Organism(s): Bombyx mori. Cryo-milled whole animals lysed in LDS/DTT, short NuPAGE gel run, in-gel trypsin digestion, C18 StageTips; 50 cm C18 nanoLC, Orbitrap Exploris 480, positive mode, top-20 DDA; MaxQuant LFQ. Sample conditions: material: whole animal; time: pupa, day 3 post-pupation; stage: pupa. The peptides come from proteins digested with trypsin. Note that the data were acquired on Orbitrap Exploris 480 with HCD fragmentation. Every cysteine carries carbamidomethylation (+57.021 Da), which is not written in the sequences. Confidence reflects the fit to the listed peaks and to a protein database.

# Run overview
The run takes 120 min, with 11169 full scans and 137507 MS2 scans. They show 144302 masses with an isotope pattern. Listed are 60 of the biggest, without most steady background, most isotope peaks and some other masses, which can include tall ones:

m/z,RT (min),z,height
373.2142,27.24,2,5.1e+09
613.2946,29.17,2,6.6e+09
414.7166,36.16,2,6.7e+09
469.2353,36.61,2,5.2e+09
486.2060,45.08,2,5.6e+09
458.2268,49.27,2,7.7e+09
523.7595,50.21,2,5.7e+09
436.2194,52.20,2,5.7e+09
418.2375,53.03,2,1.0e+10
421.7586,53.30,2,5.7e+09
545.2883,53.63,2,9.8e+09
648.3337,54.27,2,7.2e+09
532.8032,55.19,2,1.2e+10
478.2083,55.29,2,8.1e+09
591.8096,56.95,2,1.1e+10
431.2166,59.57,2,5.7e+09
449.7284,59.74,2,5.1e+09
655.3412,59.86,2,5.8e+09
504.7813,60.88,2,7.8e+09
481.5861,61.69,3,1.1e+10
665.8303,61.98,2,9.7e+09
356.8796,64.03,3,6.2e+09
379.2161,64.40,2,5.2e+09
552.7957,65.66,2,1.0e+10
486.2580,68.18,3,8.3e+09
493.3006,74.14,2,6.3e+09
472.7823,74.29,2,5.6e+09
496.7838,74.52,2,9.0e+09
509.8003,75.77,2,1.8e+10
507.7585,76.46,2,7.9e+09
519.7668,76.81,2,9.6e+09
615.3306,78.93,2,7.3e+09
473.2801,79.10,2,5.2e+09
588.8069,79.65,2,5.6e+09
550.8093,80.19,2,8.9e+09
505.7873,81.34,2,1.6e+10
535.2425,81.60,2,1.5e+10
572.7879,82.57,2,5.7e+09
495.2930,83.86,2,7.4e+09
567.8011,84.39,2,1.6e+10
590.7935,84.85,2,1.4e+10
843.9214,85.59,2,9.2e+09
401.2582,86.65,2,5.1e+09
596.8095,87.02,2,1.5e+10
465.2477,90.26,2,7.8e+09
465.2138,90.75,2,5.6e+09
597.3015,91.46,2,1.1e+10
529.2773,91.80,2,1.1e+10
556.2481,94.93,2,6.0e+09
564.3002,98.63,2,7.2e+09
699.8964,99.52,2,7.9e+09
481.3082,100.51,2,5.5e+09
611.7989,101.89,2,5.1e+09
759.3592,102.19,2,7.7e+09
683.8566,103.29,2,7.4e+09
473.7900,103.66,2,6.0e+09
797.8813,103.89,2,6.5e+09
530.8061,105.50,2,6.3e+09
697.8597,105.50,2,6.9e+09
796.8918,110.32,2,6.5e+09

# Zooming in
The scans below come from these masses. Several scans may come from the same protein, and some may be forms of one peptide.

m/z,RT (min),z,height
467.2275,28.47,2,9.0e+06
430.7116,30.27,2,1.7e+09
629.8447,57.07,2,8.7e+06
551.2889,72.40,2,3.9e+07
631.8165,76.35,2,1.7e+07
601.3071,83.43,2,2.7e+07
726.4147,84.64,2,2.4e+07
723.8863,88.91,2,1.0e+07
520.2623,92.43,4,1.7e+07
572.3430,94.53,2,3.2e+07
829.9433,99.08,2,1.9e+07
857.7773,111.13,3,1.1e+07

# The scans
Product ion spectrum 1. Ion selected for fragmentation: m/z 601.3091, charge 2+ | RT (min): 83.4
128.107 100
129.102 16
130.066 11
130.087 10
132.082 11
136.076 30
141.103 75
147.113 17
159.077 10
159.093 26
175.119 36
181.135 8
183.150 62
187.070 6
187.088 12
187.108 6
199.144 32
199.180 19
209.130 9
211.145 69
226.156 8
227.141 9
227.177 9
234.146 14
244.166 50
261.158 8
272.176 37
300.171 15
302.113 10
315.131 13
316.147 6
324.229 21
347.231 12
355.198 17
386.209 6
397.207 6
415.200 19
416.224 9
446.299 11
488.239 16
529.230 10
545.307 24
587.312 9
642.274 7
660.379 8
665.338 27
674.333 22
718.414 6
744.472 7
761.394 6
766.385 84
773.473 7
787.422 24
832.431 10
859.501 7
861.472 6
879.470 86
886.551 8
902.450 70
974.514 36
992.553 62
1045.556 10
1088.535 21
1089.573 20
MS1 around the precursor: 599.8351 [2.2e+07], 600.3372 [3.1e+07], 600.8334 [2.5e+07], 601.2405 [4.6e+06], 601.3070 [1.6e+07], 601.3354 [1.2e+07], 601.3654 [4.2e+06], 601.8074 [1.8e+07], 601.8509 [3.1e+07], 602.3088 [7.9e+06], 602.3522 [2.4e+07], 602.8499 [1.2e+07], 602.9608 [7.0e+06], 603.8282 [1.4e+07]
Potential peptides: {"IWDLSVDEPK": 0.99}
Protein: Coronin (A0A8R2QYD0)
Assignments:
128.107 100 unknown
129.102 16 y(1)-H2O
130.066 11 unknown
130.087 10 y(1)-NH3
132.082 11 unknown
136.076 30 unknown
141.103 75 unknown
147.113 17 y(1)
159.077 10 unknown
159.093 26 W immonium
175.119 36 unknown
181.135 8 unknown
183.150 62 unknown
187.070 6 unknown
187.088 12 unknown
187.108 6 unknown
199.144 32 unknown
199.180 19 unknown
209.130 9 unknown
211.145 69 unknown
226.156 8 y(2)-H2O
227.141 9 y(2)-NH3
227.177 9 unknown
234.146 14 unknown
244.166 50 y(2)
261.158 8 unknown
272.176 37 a(2)
300.171 15 b(2)
302.113 10 unknown
315.131 13 unknown
316.147 6 unknown
324.229 21 unknown
347.231 12 unknown
355.198 17 y(3)-H2O
386.209 6 unknown
397.207 6 unknown
415.200 19 b(3)
416.224 9 unknown
446.299 11 unknown
488.239 16 y(4)
529.230 10 unknown
545.307 24 unknown
587.312 9 y(5)
642.274 7 unknown
660.379 8 unknown
665.338 27 unknown
674.333 22 y(6)
718.414 6 unknown
744.472 7 unknown
761.394 6 unknown
766.385 84 unknown
773.473 7 unknown
787.422 24 y(7)
832.431 10 unknown
859.501 7 unknown
861.472 6 unknown
879.470 86 unknown
886.551 8 unknown
902.450 70 y(8)
974.514 36 unknown
992.553 62 unknown
1045.556 10 unknown
1088.535 21 y(9)
1089.573 20 unknown
Apparently also in the isolation window: LPLLTSQQFR (2+), giving y(1) 175.12, b(2) 211.15, b(3) 324.23, y(5) 665.34, y(6) 766.39, y(7) 879.47, y(8) 992.55

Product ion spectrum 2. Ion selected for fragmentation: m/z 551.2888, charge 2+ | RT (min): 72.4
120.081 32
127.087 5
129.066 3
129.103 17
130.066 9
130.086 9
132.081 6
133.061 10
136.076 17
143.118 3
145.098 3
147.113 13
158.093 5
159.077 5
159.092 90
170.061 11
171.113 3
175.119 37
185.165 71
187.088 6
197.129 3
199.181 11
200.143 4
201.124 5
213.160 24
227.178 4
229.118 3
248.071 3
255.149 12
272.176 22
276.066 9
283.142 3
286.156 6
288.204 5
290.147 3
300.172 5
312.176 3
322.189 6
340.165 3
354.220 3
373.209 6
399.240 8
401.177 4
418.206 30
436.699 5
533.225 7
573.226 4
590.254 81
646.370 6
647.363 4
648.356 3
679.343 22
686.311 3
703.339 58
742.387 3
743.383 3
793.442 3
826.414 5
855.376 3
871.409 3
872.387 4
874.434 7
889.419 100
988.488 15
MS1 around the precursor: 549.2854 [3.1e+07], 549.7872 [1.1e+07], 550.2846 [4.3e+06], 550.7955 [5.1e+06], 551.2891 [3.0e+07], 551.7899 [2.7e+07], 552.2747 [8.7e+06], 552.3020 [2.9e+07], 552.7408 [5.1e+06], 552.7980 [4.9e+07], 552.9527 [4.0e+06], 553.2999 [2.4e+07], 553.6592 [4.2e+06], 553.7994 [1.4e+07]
Potential peptides: {"IVWLGDQDR": 0.99}
Protein: Coronin (A0A8R2QYD0)
Assignments:
120.081 32 unknown
127.087 5 unknown
129.066 3 unknown
129.103 17 unknown
130.066 9 unknown
130.086 9 unknown
132.081 6 unknown
133.061 10 unknown
136.076 17 unknown
143.118 3 LG-CO internal
145.098 3 unknown
147.113 13 unknown
158.093 5 y(1)-NH3
159.077 5 unknown
159.092 90 W immonium
170.061 11 unknown
171.113 3 LG internal
175.119 37 y(1)
185.165 71 a(2)
187.088 6 unknown
197.129 3 unknown
199.181 11 unknown
200.143 4 unknown
201.124 5 unknown
213.160 24 b(2)
227.178 4 unknown
229.118 3 unknown
248.071 3 unknown
255.149 12 unknown
272.176 22 WL-CO internal
276.066 9 unknown
283.142 3 unknown
286.156 6 VW internal
288.204 5 unknown
290.147 3 y(2)
300.172 5 WL internal
312.176 3 unknown
322.189 6 unknown
340.165 3 unknown
354.220 3 unknown
373.209 6 unknown
399.240 8 b(3)
401.177 4 y(3)-NH3
418.206 30 y(3)
436.699 5 y(7)-NH3^2
533.225 7 unknown
573.226 4 y(5)-NH3
590.254 81 y(5)
646.370 6 unknown
647.363 4 unknown
648.356 3 unknown
679.343 22 unknown
686.311 3 y(6)-NH3
703.339 58 y(6)
742.387 3 unknown
743.383 3 unknown
793.442 3 unknown
826.414 5 unknown
855.376 3 unknown
871.409 3 y(7)-H2O
872.387 4 y(7)-NH3
874.434 7 unknown
889.419 100 y(7)
988.488 15 y(8)

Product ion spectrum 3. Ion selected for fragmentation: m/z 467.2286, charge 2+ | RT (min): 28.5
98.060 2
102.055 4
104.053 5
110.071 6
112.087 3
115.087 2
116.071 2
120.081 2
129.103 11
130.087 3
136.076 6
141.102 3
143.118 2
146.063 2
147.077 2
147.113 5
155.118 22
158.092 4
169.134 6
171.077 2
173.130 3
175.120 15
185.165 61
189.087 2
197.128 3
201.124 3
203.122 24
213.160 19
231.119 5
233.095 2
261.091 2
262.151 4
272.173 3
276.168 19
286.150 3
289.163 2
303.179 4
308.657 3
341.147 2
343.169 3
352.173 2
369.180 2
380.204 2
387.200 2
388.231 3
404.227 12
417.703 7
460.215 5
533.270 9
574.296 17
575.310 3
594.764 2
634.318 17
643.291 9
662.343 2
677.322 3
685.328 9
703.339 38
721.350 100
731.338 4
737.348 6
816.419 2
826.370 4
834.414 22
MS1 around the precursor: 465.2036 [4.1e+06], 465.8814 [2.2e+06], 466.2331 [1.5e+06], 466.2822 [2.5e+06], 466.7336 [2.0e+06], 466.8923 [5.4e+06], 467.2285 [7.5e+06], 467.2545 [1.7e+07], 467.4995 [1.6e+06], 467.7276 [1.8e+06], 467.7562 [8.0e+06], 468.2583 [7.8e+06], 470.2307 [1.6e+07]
Potential peptides: {"VMEGEVNR": 0.80}
Protein: Coronin (A0A8R2QYD0), if the peptide is right
Assignments:
98.060 2 unknown
102.055 4 E immonium
104.053 5 M immonium
110.071 6 unknown
112.087 3 R-NH3 immonium
115.087 2 unknown
116.071 2 unknown
120.081 2 unknown
129.103 11 unknown
130.087 3 unknown
136.076 6 unknown
141.102 3 unknown
143.118 2 unknown
146.063 2 unknown
147.077 2 unknown
147.113 5 unknown
155.118 22 unknown
158.092 4 y(1)-NH3
169.134 6 unknown
171.077 2 unknown
173.130 3 unknown
175.120 15 y(1)
185.165 61 unknown
189.087 2 unknown
197.128 3 unknown
201.124 3 unknown
203.122 24 a(2)
213.160 19 unknown
231.119 5 b(2)
233.095 2 unknown
261.091 2 unknown
262.151 4 unknown
272.173 3 unknown
276.168 19 unknown
286.150 3 unknown
289.163 2 y(2)
303.179 4 unknown
308.657 3 unknown
341.147 2 unknown
343.169 3 y(6)-H2O^2
352.173 2 y(6)^2
369.180 2 unknown
380.204 2 unknown
387.200 2 unknown
388.231 3 y(3)
404.227 12 unknown
417.703 7 unknown
460.215 5 unknown
533.270 9 unknown
574.296 17 y(5)
575.310 3 unknown
594.764 2 unknown
634.318 17 unknown
643.291 9 unknown
662.343 2 unknown
677.322 3 unknown
685.328 9 y(6)-H2O
703.339 38 y(6)
721.350 100 unknown
731.338 4 unknown
737.348 6 unknown
816.419 2 unknown
826.370 4 unknown
834.414 22 unknown
Apparently also in the isolation window: VLSTETGAR (2+), giving b(2) 213.16, y(3) 303.18, y(4) 404.23, y(5) 533.27, y(6) 634.32, y(7) 721.35

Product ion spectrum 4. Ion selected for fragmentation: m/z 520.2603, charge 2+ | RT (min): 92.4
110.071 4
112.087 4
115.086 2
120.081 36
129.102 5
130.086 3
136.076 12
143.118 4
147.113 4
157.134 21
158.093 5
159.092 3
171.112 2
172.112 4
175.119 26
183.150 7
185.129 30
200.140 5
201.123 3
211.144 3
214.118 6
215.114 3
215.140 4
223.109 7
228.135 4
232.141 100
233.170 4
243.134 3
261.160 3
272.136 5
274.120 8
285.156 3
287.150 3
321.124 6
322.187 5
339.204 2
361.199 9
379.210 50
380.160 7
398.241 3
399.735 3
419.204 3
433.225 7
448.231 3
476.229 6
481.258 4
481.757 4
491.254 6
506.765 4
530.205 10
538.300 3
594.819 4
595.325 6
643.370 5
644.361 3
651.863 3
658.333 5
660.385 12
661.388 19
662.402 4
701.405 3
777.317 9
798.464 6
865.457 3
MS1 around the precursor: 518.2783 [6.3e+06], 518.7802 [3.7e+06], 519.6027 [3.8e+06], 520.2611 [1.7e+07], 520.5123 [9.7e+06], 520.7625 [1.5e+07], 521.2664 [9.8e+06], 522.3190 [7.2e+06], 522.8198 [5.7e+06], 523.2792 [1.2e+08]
Potential peptides: unassigned

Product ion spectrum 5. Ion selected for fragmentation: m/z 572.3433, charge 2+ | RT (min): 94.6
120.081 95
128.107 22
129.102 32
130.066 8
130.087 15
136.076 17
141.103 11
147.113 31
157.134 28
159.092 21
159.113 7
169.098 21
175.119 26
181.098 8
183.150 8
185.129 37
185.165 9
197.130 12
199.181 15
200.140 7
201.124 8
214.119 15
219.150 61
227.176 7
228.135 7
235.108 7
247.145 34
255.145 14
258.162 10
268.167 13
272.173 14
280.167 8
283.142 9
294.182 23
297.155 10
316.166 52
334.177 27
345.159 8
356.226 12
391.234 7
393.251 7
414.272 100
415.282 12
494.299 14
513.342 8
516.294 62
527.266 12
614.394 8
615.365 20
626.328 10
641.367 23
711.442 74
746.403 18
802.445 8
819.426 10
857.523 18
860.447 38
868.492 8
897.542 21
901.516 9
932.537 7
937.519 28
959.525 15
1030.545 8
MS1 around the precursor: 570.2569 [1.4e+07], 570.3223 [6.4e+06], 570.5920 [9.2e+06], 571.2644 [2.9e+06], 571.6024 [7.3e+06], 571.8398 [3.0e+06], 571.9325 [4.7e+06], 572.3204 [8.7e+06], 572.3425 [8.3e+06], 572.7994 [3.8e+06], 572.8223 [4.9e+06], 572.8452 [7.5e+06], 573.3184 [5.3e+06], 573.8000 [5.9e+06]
Potential peptides: {"VFSVPTVPGLK": 0.99}
Protein: Coronin (A0A8R2QYD0)
Assignments:
120.081 95 F immonium
128.107 22 unknown
129.102 32 y(1)-H2O
130.066 8 unknown
130.087 15 y(1)-NH3
136.076 17 unknown
141.103 11 unknown
147.113 31 y(1)
157.134 28 unknown
159.092 21 unknown
159.113 7 unknown
169.098 21 unknown
175.119 26 unknown
181.098 8 unknown
183.150 8 unknown
185.129 37 unknown
185.165 9 unknown
197.130 12 VP internal
199.181 15 unknown
200.140 7 unknown
201.124 8 TV internal
214.119 15 unknown
219.150 61 a(2)
227.176 7 unknown
228.135 7 unknown
235.108 7 FS internal
247.145 34 b(2)
255.145 14 unknown
258.162 10 unknown
268.167 13 PGL internal
272.173 14 unknown
280.167 8 unknown
283.142 9 unknown
294.182 23 unknown
297.155 10 unknown
316.166 52 b(3)-H2O
334.177 27 b(3)
345.159 8 unknown
356.226 12 y(7)^2
391.234 7 unknown
393.251 7 unknown
414.272 100 y(4)
415.282 12 unknown
494.299 14 unknown
513.342 8 y(5)
516.294 62 unknown
527.266 12 unknown
614.394 8 y(6)
615.365 20 unknown
626.328 10 unknown
641.367 23 unknown
711.442 74 y(7)
746.403 18 unknown
802.445 8 unknown
819.426 10 unknown
857.523 18 unknown
860.447 38 unknown
868.492 8 unknown
897.542 21 y(9)
901.516 9 unknown
932.537 7 unknown
937.519 28 unknown
959.525 15 unknown
1030.545 8 unknown

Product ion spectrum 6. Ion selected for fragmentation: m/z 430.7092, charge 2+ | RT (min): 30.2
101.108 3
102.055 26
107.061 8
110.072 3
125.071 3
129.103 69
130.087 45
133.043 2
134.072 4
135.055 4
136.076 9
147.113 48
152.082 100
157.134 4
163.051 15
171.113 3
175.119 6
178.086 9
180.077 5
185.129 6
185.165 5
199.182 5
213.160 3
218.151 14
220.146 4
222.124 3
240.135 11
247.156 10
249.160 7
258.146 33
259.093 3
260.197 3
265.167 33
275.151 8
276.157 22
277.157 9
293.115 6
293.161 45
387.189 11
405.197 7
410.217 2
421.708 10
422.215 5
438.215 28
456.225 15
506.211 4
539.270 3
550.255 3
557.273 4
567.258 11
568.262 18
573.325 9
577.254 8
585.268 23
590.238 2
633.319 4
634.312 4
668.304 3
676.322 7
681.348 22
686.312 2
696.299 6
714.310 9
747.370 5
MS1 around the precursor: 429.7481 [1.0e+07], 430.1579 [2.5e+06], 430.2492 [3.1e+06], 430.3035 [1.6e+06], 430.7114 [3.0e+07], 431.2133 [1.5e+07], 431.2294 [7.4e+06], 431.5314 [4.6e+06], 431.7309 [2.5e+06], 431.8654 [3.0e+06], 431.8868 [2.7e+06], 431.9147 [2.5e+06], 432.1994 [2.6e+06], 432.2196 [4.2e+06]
Potential peptides: {"SPDREEK": 0.50, "SPRDEEK": 0.20}
These differ by one swap of neighbours.
Protein: Coronin (A0A8R2QYD0), if the peptide is right
Assignments (best match):
101.108 3 K immonium
102.055 26 E immonium
107.061 8 unknown
110.072 3 unknown
125.071 3 unknown
129.103 69 y(1)-H2O
130.087 45 y(1)-NH3
133.043 2 unknown
134.072 4 unknown
135.055 4 unknown
136.076 9 unknown
147.113 48 y(1)
152.082 100 unknown
157.134 4 unknown
163.051 15 unknown
171.113 3 unknown
175.119 6 unknown
178.086 9 unknown
180.077 5 unknown
185.129 6 unknown
185.165 5 unknown
199.182 5 unknown
213.160 3 unknown
218.151 14 unknown
220.146 4 unknown
222.124 3 unknown
240.135 11 unknown
247.156 10 unknown
249.160 7 unknown
258.146 33 y(2)-H2O
259.093 3 unknown
260.197 3 unknown
265.167 33 unknown
275.151 8 unknown
276.157 22 y(2)
277.157 9 unknown
293.115 6 unknown
293.161 45 unknown
387.189 11 y(6)^2
405.197 7 y(3)
410.217 2 unknown
421.708 10 parent-H2O^2
422.215 5 unknown
438.215 28 b(4)-H2O
456.225 15 b(4)
506.211 4 unknown
539.270 3 unknown
550.255 3 unknown
557.273 4 a(5)
567.258 11 b(5)-H2O
568.262 18 unknown
573.325 9 unknown
577.254 8 unknown
585.268 23 b(5)
590.238 2 unknown
633.319 4 unknown
634.312 4 unknown
668.304 3 unknown
676.322 7 y(5)
681.348 22 unknown
686.312 2 a(6)
696.299 6 b(6)-H2O
714.310 9 b(6)
747.370 5 unknown

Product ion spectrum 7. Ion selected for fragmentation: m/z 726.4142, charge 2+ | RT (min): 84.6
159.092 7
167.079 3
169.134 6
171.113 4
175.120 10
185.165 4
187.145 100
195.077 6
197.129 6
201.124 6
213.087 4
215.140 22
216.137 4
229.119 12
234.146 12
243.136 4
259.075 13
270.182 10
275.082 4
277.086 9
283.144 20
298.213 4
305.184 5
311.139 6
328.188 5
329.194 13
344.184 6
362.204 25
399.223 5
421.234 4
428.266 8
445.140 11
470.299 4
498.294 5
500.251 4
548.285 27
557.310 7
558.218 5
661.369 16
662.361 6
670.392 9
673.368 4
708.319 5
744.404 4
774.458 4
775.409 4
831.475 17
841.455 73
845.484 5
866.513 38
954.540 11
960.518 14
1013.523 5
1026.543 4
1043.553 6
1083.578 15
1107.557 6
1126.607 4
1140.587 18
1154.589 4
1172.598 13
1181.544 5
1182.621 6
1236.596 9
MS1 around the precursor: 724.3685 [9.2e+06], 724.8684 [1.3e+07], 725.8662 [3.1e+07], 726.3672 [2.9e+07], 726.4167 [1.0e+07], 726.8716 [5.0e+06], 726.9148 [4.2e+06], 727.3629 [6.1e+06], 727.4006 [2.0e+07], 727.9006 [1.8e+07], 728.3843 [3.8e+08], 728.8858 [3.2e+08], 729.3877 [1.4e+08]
Potential peptides: {"LGVVELPAGASPVSR": 0.99}
Protein: Coronin (A0A8R2QYD0)
Assignments:
159.092 7 unknown
167.079 3 unknown
169.134 6 unknown
171.113 4 b(2)
175.120 10 y(1)
185.165 4 unknown
187.145 100 unknown
195.077 6 unknown
197.129 6 unknown
201.124 6 unknown
213.087 4 unknown
215.140 22 unknown
216.137 4 unknown
229.119 12 unknown
234.146 12 unknown
243.136 4 unknown
259.075 13 unknown
270.182 10 b(3)
275.082 4 unknown
277.086 9 unknown
283.144 20 unknown
298.213 4 unknown
305.184 5 unknown
311.139 6 unknown
328.188 5 VVE internal
329.194 13 unknown
344.184 6 unknown
362.204 25 unknown
399.223 5 unknown
421.234 4 y(9)^2
428.266 8 unknown
445.140 11 unknown
470.299 4 a(5)
498.294 5 b(5)
500.251 4 unknown
548.285 27 unknown
557.310 7 unknown
558.218 5 unknown
661.369 16 unknown
662.361 6 unknown
670.392 9 unknown
673.368 4 y(7)
708.319 5 unknown
744.404 4 y(8)
774.458 4 unknown
775.409 4 unknown
831.475 17 unknown
841.455 73 y(9)
845.484 5 unknown
866.513 38 unknown
954.540 11 y(10)
960.518 14 unknown
1013.523 5 unknown
1026.543 4 unknown
1043.553 6 unknown
1083.578 15 y(11)
1107.557 6 unknown
1126.607 4 unknown
1140.587 18 unknown
1154.589 4 unknown
1172.598 13 unknown
1181.544 5 unknown
1182.621 6 unknown
1236.596 9 unknown
Apparently also in the isolation window: TIEM(+15.99)EGLLWGASK (2+), giving b(2) 215.14, y(2) 234.15, y(3) 305.18, b(3) 344.18, y(4) 362.20, y(5) 548.29, y(6) 661.37, y(7) 774.46, y(8) 831.48, y(9) 960.52, y(10) 1107.56, y(11) 1236.60

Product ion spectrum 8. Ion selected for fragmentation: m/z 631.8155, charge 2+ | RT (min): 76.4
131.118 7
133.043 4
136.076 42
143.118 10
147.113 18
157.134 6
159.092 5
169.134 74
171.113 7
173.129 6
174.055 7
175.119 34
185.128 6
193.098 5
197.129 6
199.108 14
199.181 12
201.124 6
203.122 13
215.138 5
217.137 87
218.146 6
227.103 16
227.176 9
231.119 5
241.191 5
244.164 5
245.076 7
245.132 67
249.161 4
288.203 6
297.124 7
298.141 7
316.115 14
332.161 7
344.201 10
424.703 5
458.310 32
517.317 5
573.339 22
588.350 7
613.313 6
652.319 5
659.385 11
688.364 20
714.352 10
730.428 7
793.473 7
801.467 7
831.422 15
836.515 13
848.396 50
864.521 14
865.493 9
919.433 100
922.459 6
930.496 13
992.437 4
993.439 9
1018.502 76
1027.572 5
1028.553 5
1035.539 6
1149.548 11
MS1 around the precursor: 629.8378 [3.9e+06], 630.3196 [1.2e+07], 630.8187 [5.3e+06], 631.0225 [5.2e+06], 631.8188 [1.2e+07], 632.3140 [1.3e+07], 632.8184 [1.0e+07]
Potential peptides: {"LMVACDDGLIR": 0.99}
Protein: Coronin (A0A8R2QYD0)
Assignments:
131.118 7 unknown
133.043 4 C(cam) immonium
136.076 42 unknown
143.118 10 VA-CO internal
147.113 18 unknown
157.134 6 unknown
159.092 5 unknown
169.134 74 unknown
171.113 7 VA internal
173.129 6 unknown
174.055 7 unknown
175.119 34 y(1)
185.128 6 unknown
193.098 5 unknown
197.129 6 unknown
199.108 14 unknown
199.181 12 LI-CO internal
201.124 6 unknown
203.122 13 MV-CO internal
215.138 5 unknown
217.137 87 a(2)
218.146 6 unknown
227.103 16 unknown
227.176 9 LI internal
231.119 5 MV internal
241.191 5 unknown
244.164 5 unknown
245.076 7 unknown
245.132 67 b(2)
249.161 4 unknown
288.203 6 y(2)
297.124 7 unknown
298.141 7 unknown
316.115 14 unknown
332.161 7 unknown
344.201 10 b(3)
424.703 5 y(7)^2
458.310 32 y(4)
517.317 5 unknown
573.339 22 y(5)
588.350 7 unknown
613.313 6 unknown
652.319 5 unknown
659.385 11 unknown
688.364 20 y(6)
714.352 10 unknown
730.428 7 unknown
793.473 7 unknown
801.467 7 unknown
831.422 15 unknown
836.515 13 unknown
848.396 50 y(7)
864.521 14 unknown
865.493 9 unknown
919.433 100 y(8)
922.459 6 unknown
930.496 13 unknown
992.437 4 unknown
993.439 9 unknown
1018.502 76 y(9)
1027.572 5 unknown
1028.553 5 unknown
1035.539 6 unknown
1149.548 11 y(10)
Apparently also in the isolation window: RPALLAGGGAPEAAAAASLAR (3+), giving y(6) 588.35, y(7) 659.39, y(8) 730.43, b(9) 793.47

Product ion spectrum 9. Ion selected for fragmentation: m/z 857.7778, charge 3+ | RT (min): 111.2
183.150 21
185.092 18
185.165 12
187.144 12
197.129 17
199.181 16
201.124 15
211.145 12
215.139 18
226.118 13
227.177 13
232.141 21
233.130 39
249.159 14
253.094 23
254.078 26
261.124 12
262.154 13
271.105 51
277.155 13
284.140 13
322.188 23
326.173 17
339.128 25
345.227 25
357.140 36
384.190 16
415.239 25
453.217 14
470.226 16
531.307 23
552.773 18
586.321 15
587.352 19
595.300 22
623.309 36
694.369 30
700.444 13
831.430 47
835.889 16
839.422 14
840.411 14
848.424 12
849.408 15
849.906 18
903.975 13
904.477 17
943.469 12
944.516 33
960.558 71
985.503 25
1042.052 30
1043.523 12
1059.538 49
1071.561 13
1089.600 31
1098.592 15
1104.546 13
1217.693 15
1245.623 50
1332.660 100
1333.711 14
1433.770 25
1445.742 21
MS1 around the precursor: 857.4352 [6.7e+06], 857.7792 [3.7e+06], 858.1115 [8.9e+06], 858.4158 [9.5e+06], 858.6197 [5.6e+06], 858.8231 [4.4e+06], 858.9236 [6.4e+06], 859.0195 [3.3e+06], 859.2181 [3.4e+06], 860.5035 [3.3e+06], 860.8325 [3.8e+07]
Potential peptides: {"GDTTILYMELTDKEPYLIEGLR picked at isotope +1": 0.99}
Protein: Coronin (A0A8R2QYD0)
Assignments:
183.150 21 unknown
185.092 18 unknown
185.165 12 unknown
187.144 12 unknown
197.129 17 unknown
199.181 16 unknown
201.124 15 unknown
211.145 12 unknown
215.139 18 unknown
226.118 13 unknown
227.177 13 unknown
232.141 21 unknown
233.130 39 unknown
249.159 14 unknown
253.094 23 unknown
254.078 26 unknown
261.124 12 unknown
262.154 13 unknown
271.105 51 unknown
277.155 13 unknown
284.140 13 unknown
322.188 23 unknown
326.173 17 unknown
339.128 25 unknown
345.227 25 y(3)
357.140 36 b(4)-H2O
384.190 16 unknown
415.239 25 unknown
453.217 14 unknown
470.226 16 b(5)-H2O
531.307 23 unknown
552.773 18 unknown
586.321 15 unknown
587.352 19 y(5)
595.300 22 unknown
623.309 36 unknown
694.369 30 unknown
700.444 13 y(6)
831.430 47 unknown
835.889 16 unknown
839.422 14 unknown
840.411 14 unknown
848.424 12 unknown
849.408 15 unknown
849.906 18 unknown
903.975 13 y(15)^2
904.477 17 y(15)^2 iso1
943.469 12 unknown
944.516 33 unknown
960.558 71 y(8)
985.503 25 y(16)^2
1042.052 30 y(17)^2
1043.523 12 unknown
1059.538 49 unknown
1071.561 13 unknown
1089.600 31 y(9)
1098.592 15 y(18)^2
1104.546 13 b(19)-H2O^2
1217.693 15 y(10)
1245.623 50 unknown
1332.660 100 unknown
1333.711 14 unknown
1433.770 25 y(12)
1445.742 21 unknown

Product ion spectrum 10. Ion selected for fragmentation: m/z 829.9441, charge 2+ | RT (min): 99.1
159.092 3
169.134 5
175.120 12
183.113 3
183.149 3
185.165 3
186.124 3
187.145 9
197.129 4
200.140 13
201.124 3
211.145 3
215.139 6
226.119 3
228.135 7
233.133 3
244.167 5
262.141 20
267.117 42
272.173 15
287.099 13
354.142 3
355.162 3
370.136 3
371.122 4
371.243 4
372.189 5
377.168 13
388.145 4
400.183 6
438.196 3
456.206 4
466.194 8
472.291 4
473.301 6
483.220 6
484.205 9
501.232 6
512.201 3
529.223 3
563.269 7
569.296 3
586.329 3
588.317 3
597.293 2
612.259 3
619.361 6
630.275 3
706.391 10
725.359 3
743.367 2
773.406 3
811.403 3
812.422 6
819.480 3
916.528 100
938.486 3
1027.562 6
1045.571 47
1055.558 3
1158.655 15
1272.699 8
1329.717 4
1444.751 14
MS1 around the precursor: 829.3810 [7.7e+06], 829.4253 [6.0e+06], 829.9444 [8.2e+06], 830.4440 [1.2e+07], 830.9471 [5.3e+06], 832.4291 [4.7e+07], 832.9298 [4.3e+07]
Potential peptides: {"LTN(+0.98)GNIEPLSFTVPR": 0.99}
Protein: Coronin (A0A8R2QYD0)
Assignments:
159.092 3 unknown
169.134 5 unknown
175.120 12 y(1)
183.113 3 LS-H2O internal
183.149 3 PL-CO internal
185.165 3 unknown
186.124 3 unknown
187.145 9 a(2)
197.129 4 b(2)-H2O
200.140 13 NI-CO internal
201.124 3 LS internal
211.145 3 PL internal
215.139 6 b(2)
226.119 3 unknown
228.135 7 NI internal
233.133 3 unknown
244.167 5 unknown
262.141 20 unknown
267.117 42 unknown
272.173 15 y(2)
287.099 13 N(+0.98)GN internal
354.142 3 unknown
355.162 3 unknown
370.136 3 unknown
371.122 4 unknown
371.243 4 y(3)
372.189 5 unknown
377.168 13 unknown
388.145 4 TN(+0.98)GN internal
400.183 6 N(+0.98)GNI internal
438.196 3 unknown
456.206 4 unknown
466.194 8 unknown
472.291 4 y(4)
473.301 6 unknown
483.220 6 b(5)-H2O
484.205 9 b(5)-NH3
501.232 6 b(5)
512.201 3 unknown
529.223 3 unknown
563.269 7 unknown
569.296 3 unknown
586.329 3 unknown
588.317 3 unknown
597.293 2 b(6)-NH3
612.259 3 unknown
619.361 6 y(5)
630.275 3 unknown
706.391 10 y(6)
725.359 3 unknown
743.367 2 b(7)
773.406 3 y(14)^2
811.403 3 unknown
812.422 6 unknown
819.480 3 y(7)
916.528 100 y(8)
938.486 3 unknown
1027.562 6 y(9)-H2O
1045.571 47 y(9)
1055.558 3 unknown
1158.655 15 y(10)
1272.699 8 y(11)
1329.717 4 y(12)
1444.751 14 y(13)

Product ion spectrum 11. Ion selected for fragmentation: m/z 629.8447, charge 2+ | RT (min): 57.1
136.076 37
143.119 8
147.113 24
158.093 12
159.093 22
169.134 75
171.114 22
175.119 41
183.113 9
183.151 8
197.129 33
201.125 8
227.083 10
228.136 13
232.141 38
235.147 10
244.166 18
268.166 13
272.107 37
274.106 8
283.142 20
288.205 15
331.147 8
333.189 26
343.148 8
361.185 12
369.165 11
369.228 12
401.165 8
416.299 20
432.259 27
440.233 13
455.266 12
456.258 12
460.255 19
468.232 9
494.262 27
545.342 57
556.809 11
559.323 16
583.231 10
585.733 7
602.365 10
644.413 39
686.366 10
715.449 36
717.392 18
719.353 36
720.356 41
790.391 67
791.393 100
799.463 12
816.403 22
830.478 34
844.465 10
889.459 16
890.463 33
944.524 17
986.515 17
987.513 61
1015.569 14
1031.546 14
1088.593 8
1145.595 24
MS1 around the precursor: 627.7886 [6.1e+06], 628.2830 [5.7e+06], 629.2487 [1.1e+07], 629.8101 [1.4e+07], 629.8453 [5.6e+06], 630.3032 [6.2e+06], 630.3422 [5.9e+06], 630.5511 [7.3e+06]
Potential peptides: {"LGGSNDAVLVTGR": 0.99}
Protein: Protein Skeletor (A0A8R2M9N1)
Assignments:
136.076 37 unknown
143.119 8 a(2)
147.113 24 unknown
158.093 12 y(1)-NH3
159.093 22 unknown
169.134 75 unknown
171.114 22 b(2)
175.119 41 y(1)
183.113 9 unknown
183.151 8 unknown
197.129 33 unknown
201.125 8 unknown
227.083 10 unknown
228.136 13 b(3)
232.141 38 y(2)
235.147 10 unknown
244.166 18 unknown
268.166 13 unknown
272.107 37 unknown
274.106 8 unknown
283.142 20 unknown
288.205 15 unknown
331.147 8 unknown
333.189 26 y(3)
343.148 8 unknown
361.185 12 unknown
369.165 11 unknown
369.228 12 unknown
401.165 8 unknown
416.299 20 unknown
432.259 27 y(4)
440.233 13 unknown
455.266 12 unknown
456.258 12 unknown
460.255 19 unknown
468.232 9 unknown
494.262 27 unknown
545.342 57 y(5)
556.809 11 unknown
559.323 16 unknown
583.231 10 unknown
585.733 7 unknown
602.365 10 unknown
644.413 39 y(6)
686.366 10 unknown
715.449 36 y(7)
717.392 18 unknown
719.353 36 unknown
720.356 41 unknown
790.391 67 unknown
791.393 100 unknown
799.463 12 unknown
816.403 22 unknown
830.478 34 y(8)
844.465 10 unknown
889.459 16 unknown
890.463 33 unknown
944.524 17 y(9)
986.515 17 unknown
987.513 61 unknown
1015.569 14 unknown
1031.546 14 y(10)
1088.593 8 unknown
1145.595 24 y(12)

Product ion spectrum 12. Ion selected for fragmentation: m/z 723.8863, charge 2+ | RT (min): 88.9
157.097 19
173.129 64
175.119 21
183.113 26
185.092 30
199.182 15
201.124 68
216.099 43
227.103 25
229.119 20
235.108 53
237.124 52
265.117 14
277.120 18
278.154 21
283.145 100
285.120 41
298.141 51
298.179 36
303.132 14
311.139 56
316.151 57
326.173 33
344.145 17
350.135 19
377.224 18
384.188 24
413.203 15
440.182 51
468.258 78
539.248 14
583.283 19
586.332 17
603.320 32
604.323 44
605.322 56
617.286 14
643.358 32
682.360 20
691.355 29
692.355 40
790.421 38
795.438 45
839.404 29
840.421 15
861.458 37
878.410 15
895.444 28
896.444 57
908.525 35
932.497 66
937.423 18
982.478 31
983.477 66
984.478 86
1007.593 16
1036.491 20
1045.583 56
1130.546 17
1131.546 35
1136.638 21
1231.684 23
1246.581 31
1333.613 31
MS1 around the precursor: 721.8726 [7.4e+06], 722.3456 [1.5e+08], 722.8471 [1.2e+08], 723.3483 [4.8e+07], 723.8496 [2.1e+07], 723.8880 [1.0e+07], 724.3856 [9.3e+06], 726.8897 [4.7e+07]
Potential peptides: {"SQSVIAAFGPLNSR": 0.95}
Protein: Protein Skeletor (A0A8R2M9N1)
Assignments:
157.097 19 unknown
173.129 64 unknown
175.119 21 y(1)
183.113 26 unknown
185.092 30 unknown
199.182 15 unknown
201.124 68 unknown
216.099 43 b(2)
227.103 25 unknown
229.119 20 unknown
235.108 53 unknown
237.124 52 unknown
265.117 14 unknown
277.120 18 unknown
278.154 21 unknown
283.145 100 unknown
285.120 41 b(3)-H2O
298.141 51 unknown
298.179 36 unknown
303.132 14 b(3)
311.139 56 unknown
316.151 57 unknown
326.173 33 unknown
344.145 17 unknown
350.135 19 unknown
377.224 18 unknown
384.188 24 b(4)-H2O
413.203 15 unknown
440.182 51 unknown
468.258 78 unknown
539.248 14 unknown
583.283 19 unknown
586.332 17 y(5)
603.320 32 unknown
604.323 44 unknown
605.322 56 unknown
617.286 14 unknown
643.358 32 y(6)
682.360 20 unknown
691.355 29 unknown
692.355 40 unknown
790.421 38 y(7)
795.438 45 unknown
839.404 29 unknown
840.421 15 unknown
861.458 37 b(9)
878.410 15 unknown
895.444 28 unknown
896.444 57 unknown
908.525 35 unknown
932.497 66 y(9)
937.423 18 unknown
982.478 31 unknown
983.477 66 unknown
984.478 86 unknown
1007.593 16 unknown
1036.491 20 unknown
1045.583 56 y(10)
1130.546 17 unknown
1131.546 35 unknown
1136.638 21 unknown
1231.684 23 y(12)
1246.581 31 unknown
1333.613 31 unknown

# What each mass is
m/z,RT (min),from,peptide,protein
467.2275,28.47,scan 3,VMEGEVNR (uncertain),"Coronin (A0A8R2QYD0), if the peptide is right"
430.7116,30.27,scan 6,SPDREEK (uncertain),"Coronin (A0A8R2QYD0), if the peptide is right"
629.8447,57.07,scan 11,LGGSNDAVLVTGR,Protein Skeletor (A0A8R2M9N1)
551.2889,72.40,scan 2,IVWLGDQDR,Coronin (A0A8R2QYD0)
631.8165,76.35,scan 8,LMVACDDGLIR,Coronin (A0A8R2QYD0)
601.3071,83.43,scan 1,IWDLSVDEPK,Coronin (A0A8R2QYD0)
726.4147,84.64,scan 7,LGVVELPAGASPVSR,Coronin (A0A8R2QYD0)
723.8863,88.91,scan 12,SQSVIAAFGPLNSR,Protein Skeletor (A0A8R2M9N1)
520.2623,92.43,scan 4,no label,-
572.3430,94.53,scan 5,VFSVPTVPGLK,Coronin (A0A8R2QYD0)
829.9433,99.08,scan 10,LTN(+0.98)GNIEPLSFTVPR,Coronin (A0A8R2QYD0)
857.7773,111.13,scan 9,GDTTILYMELTDKEPYLIEGLR picked at isotope +1,Coronin (A0A8R2QYD0)

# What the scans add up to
- Scans 1, 2, 5, 7, 8, 9 and 10: 7 peptides of Coronin (A0A8R2QYD0). These scans cover residues 221-229, 284-305, 596-606, 818-832, 865-875, 926-935 and 1109-1123 of its 1239 residues. Scans 3 and 6 may belong here too.
- Scans 11 and 12: 2 peptides of Protein Skeletor (A0A8R2M9N1). These scans cover residues 388-400 and 430-443 of its 720 residues.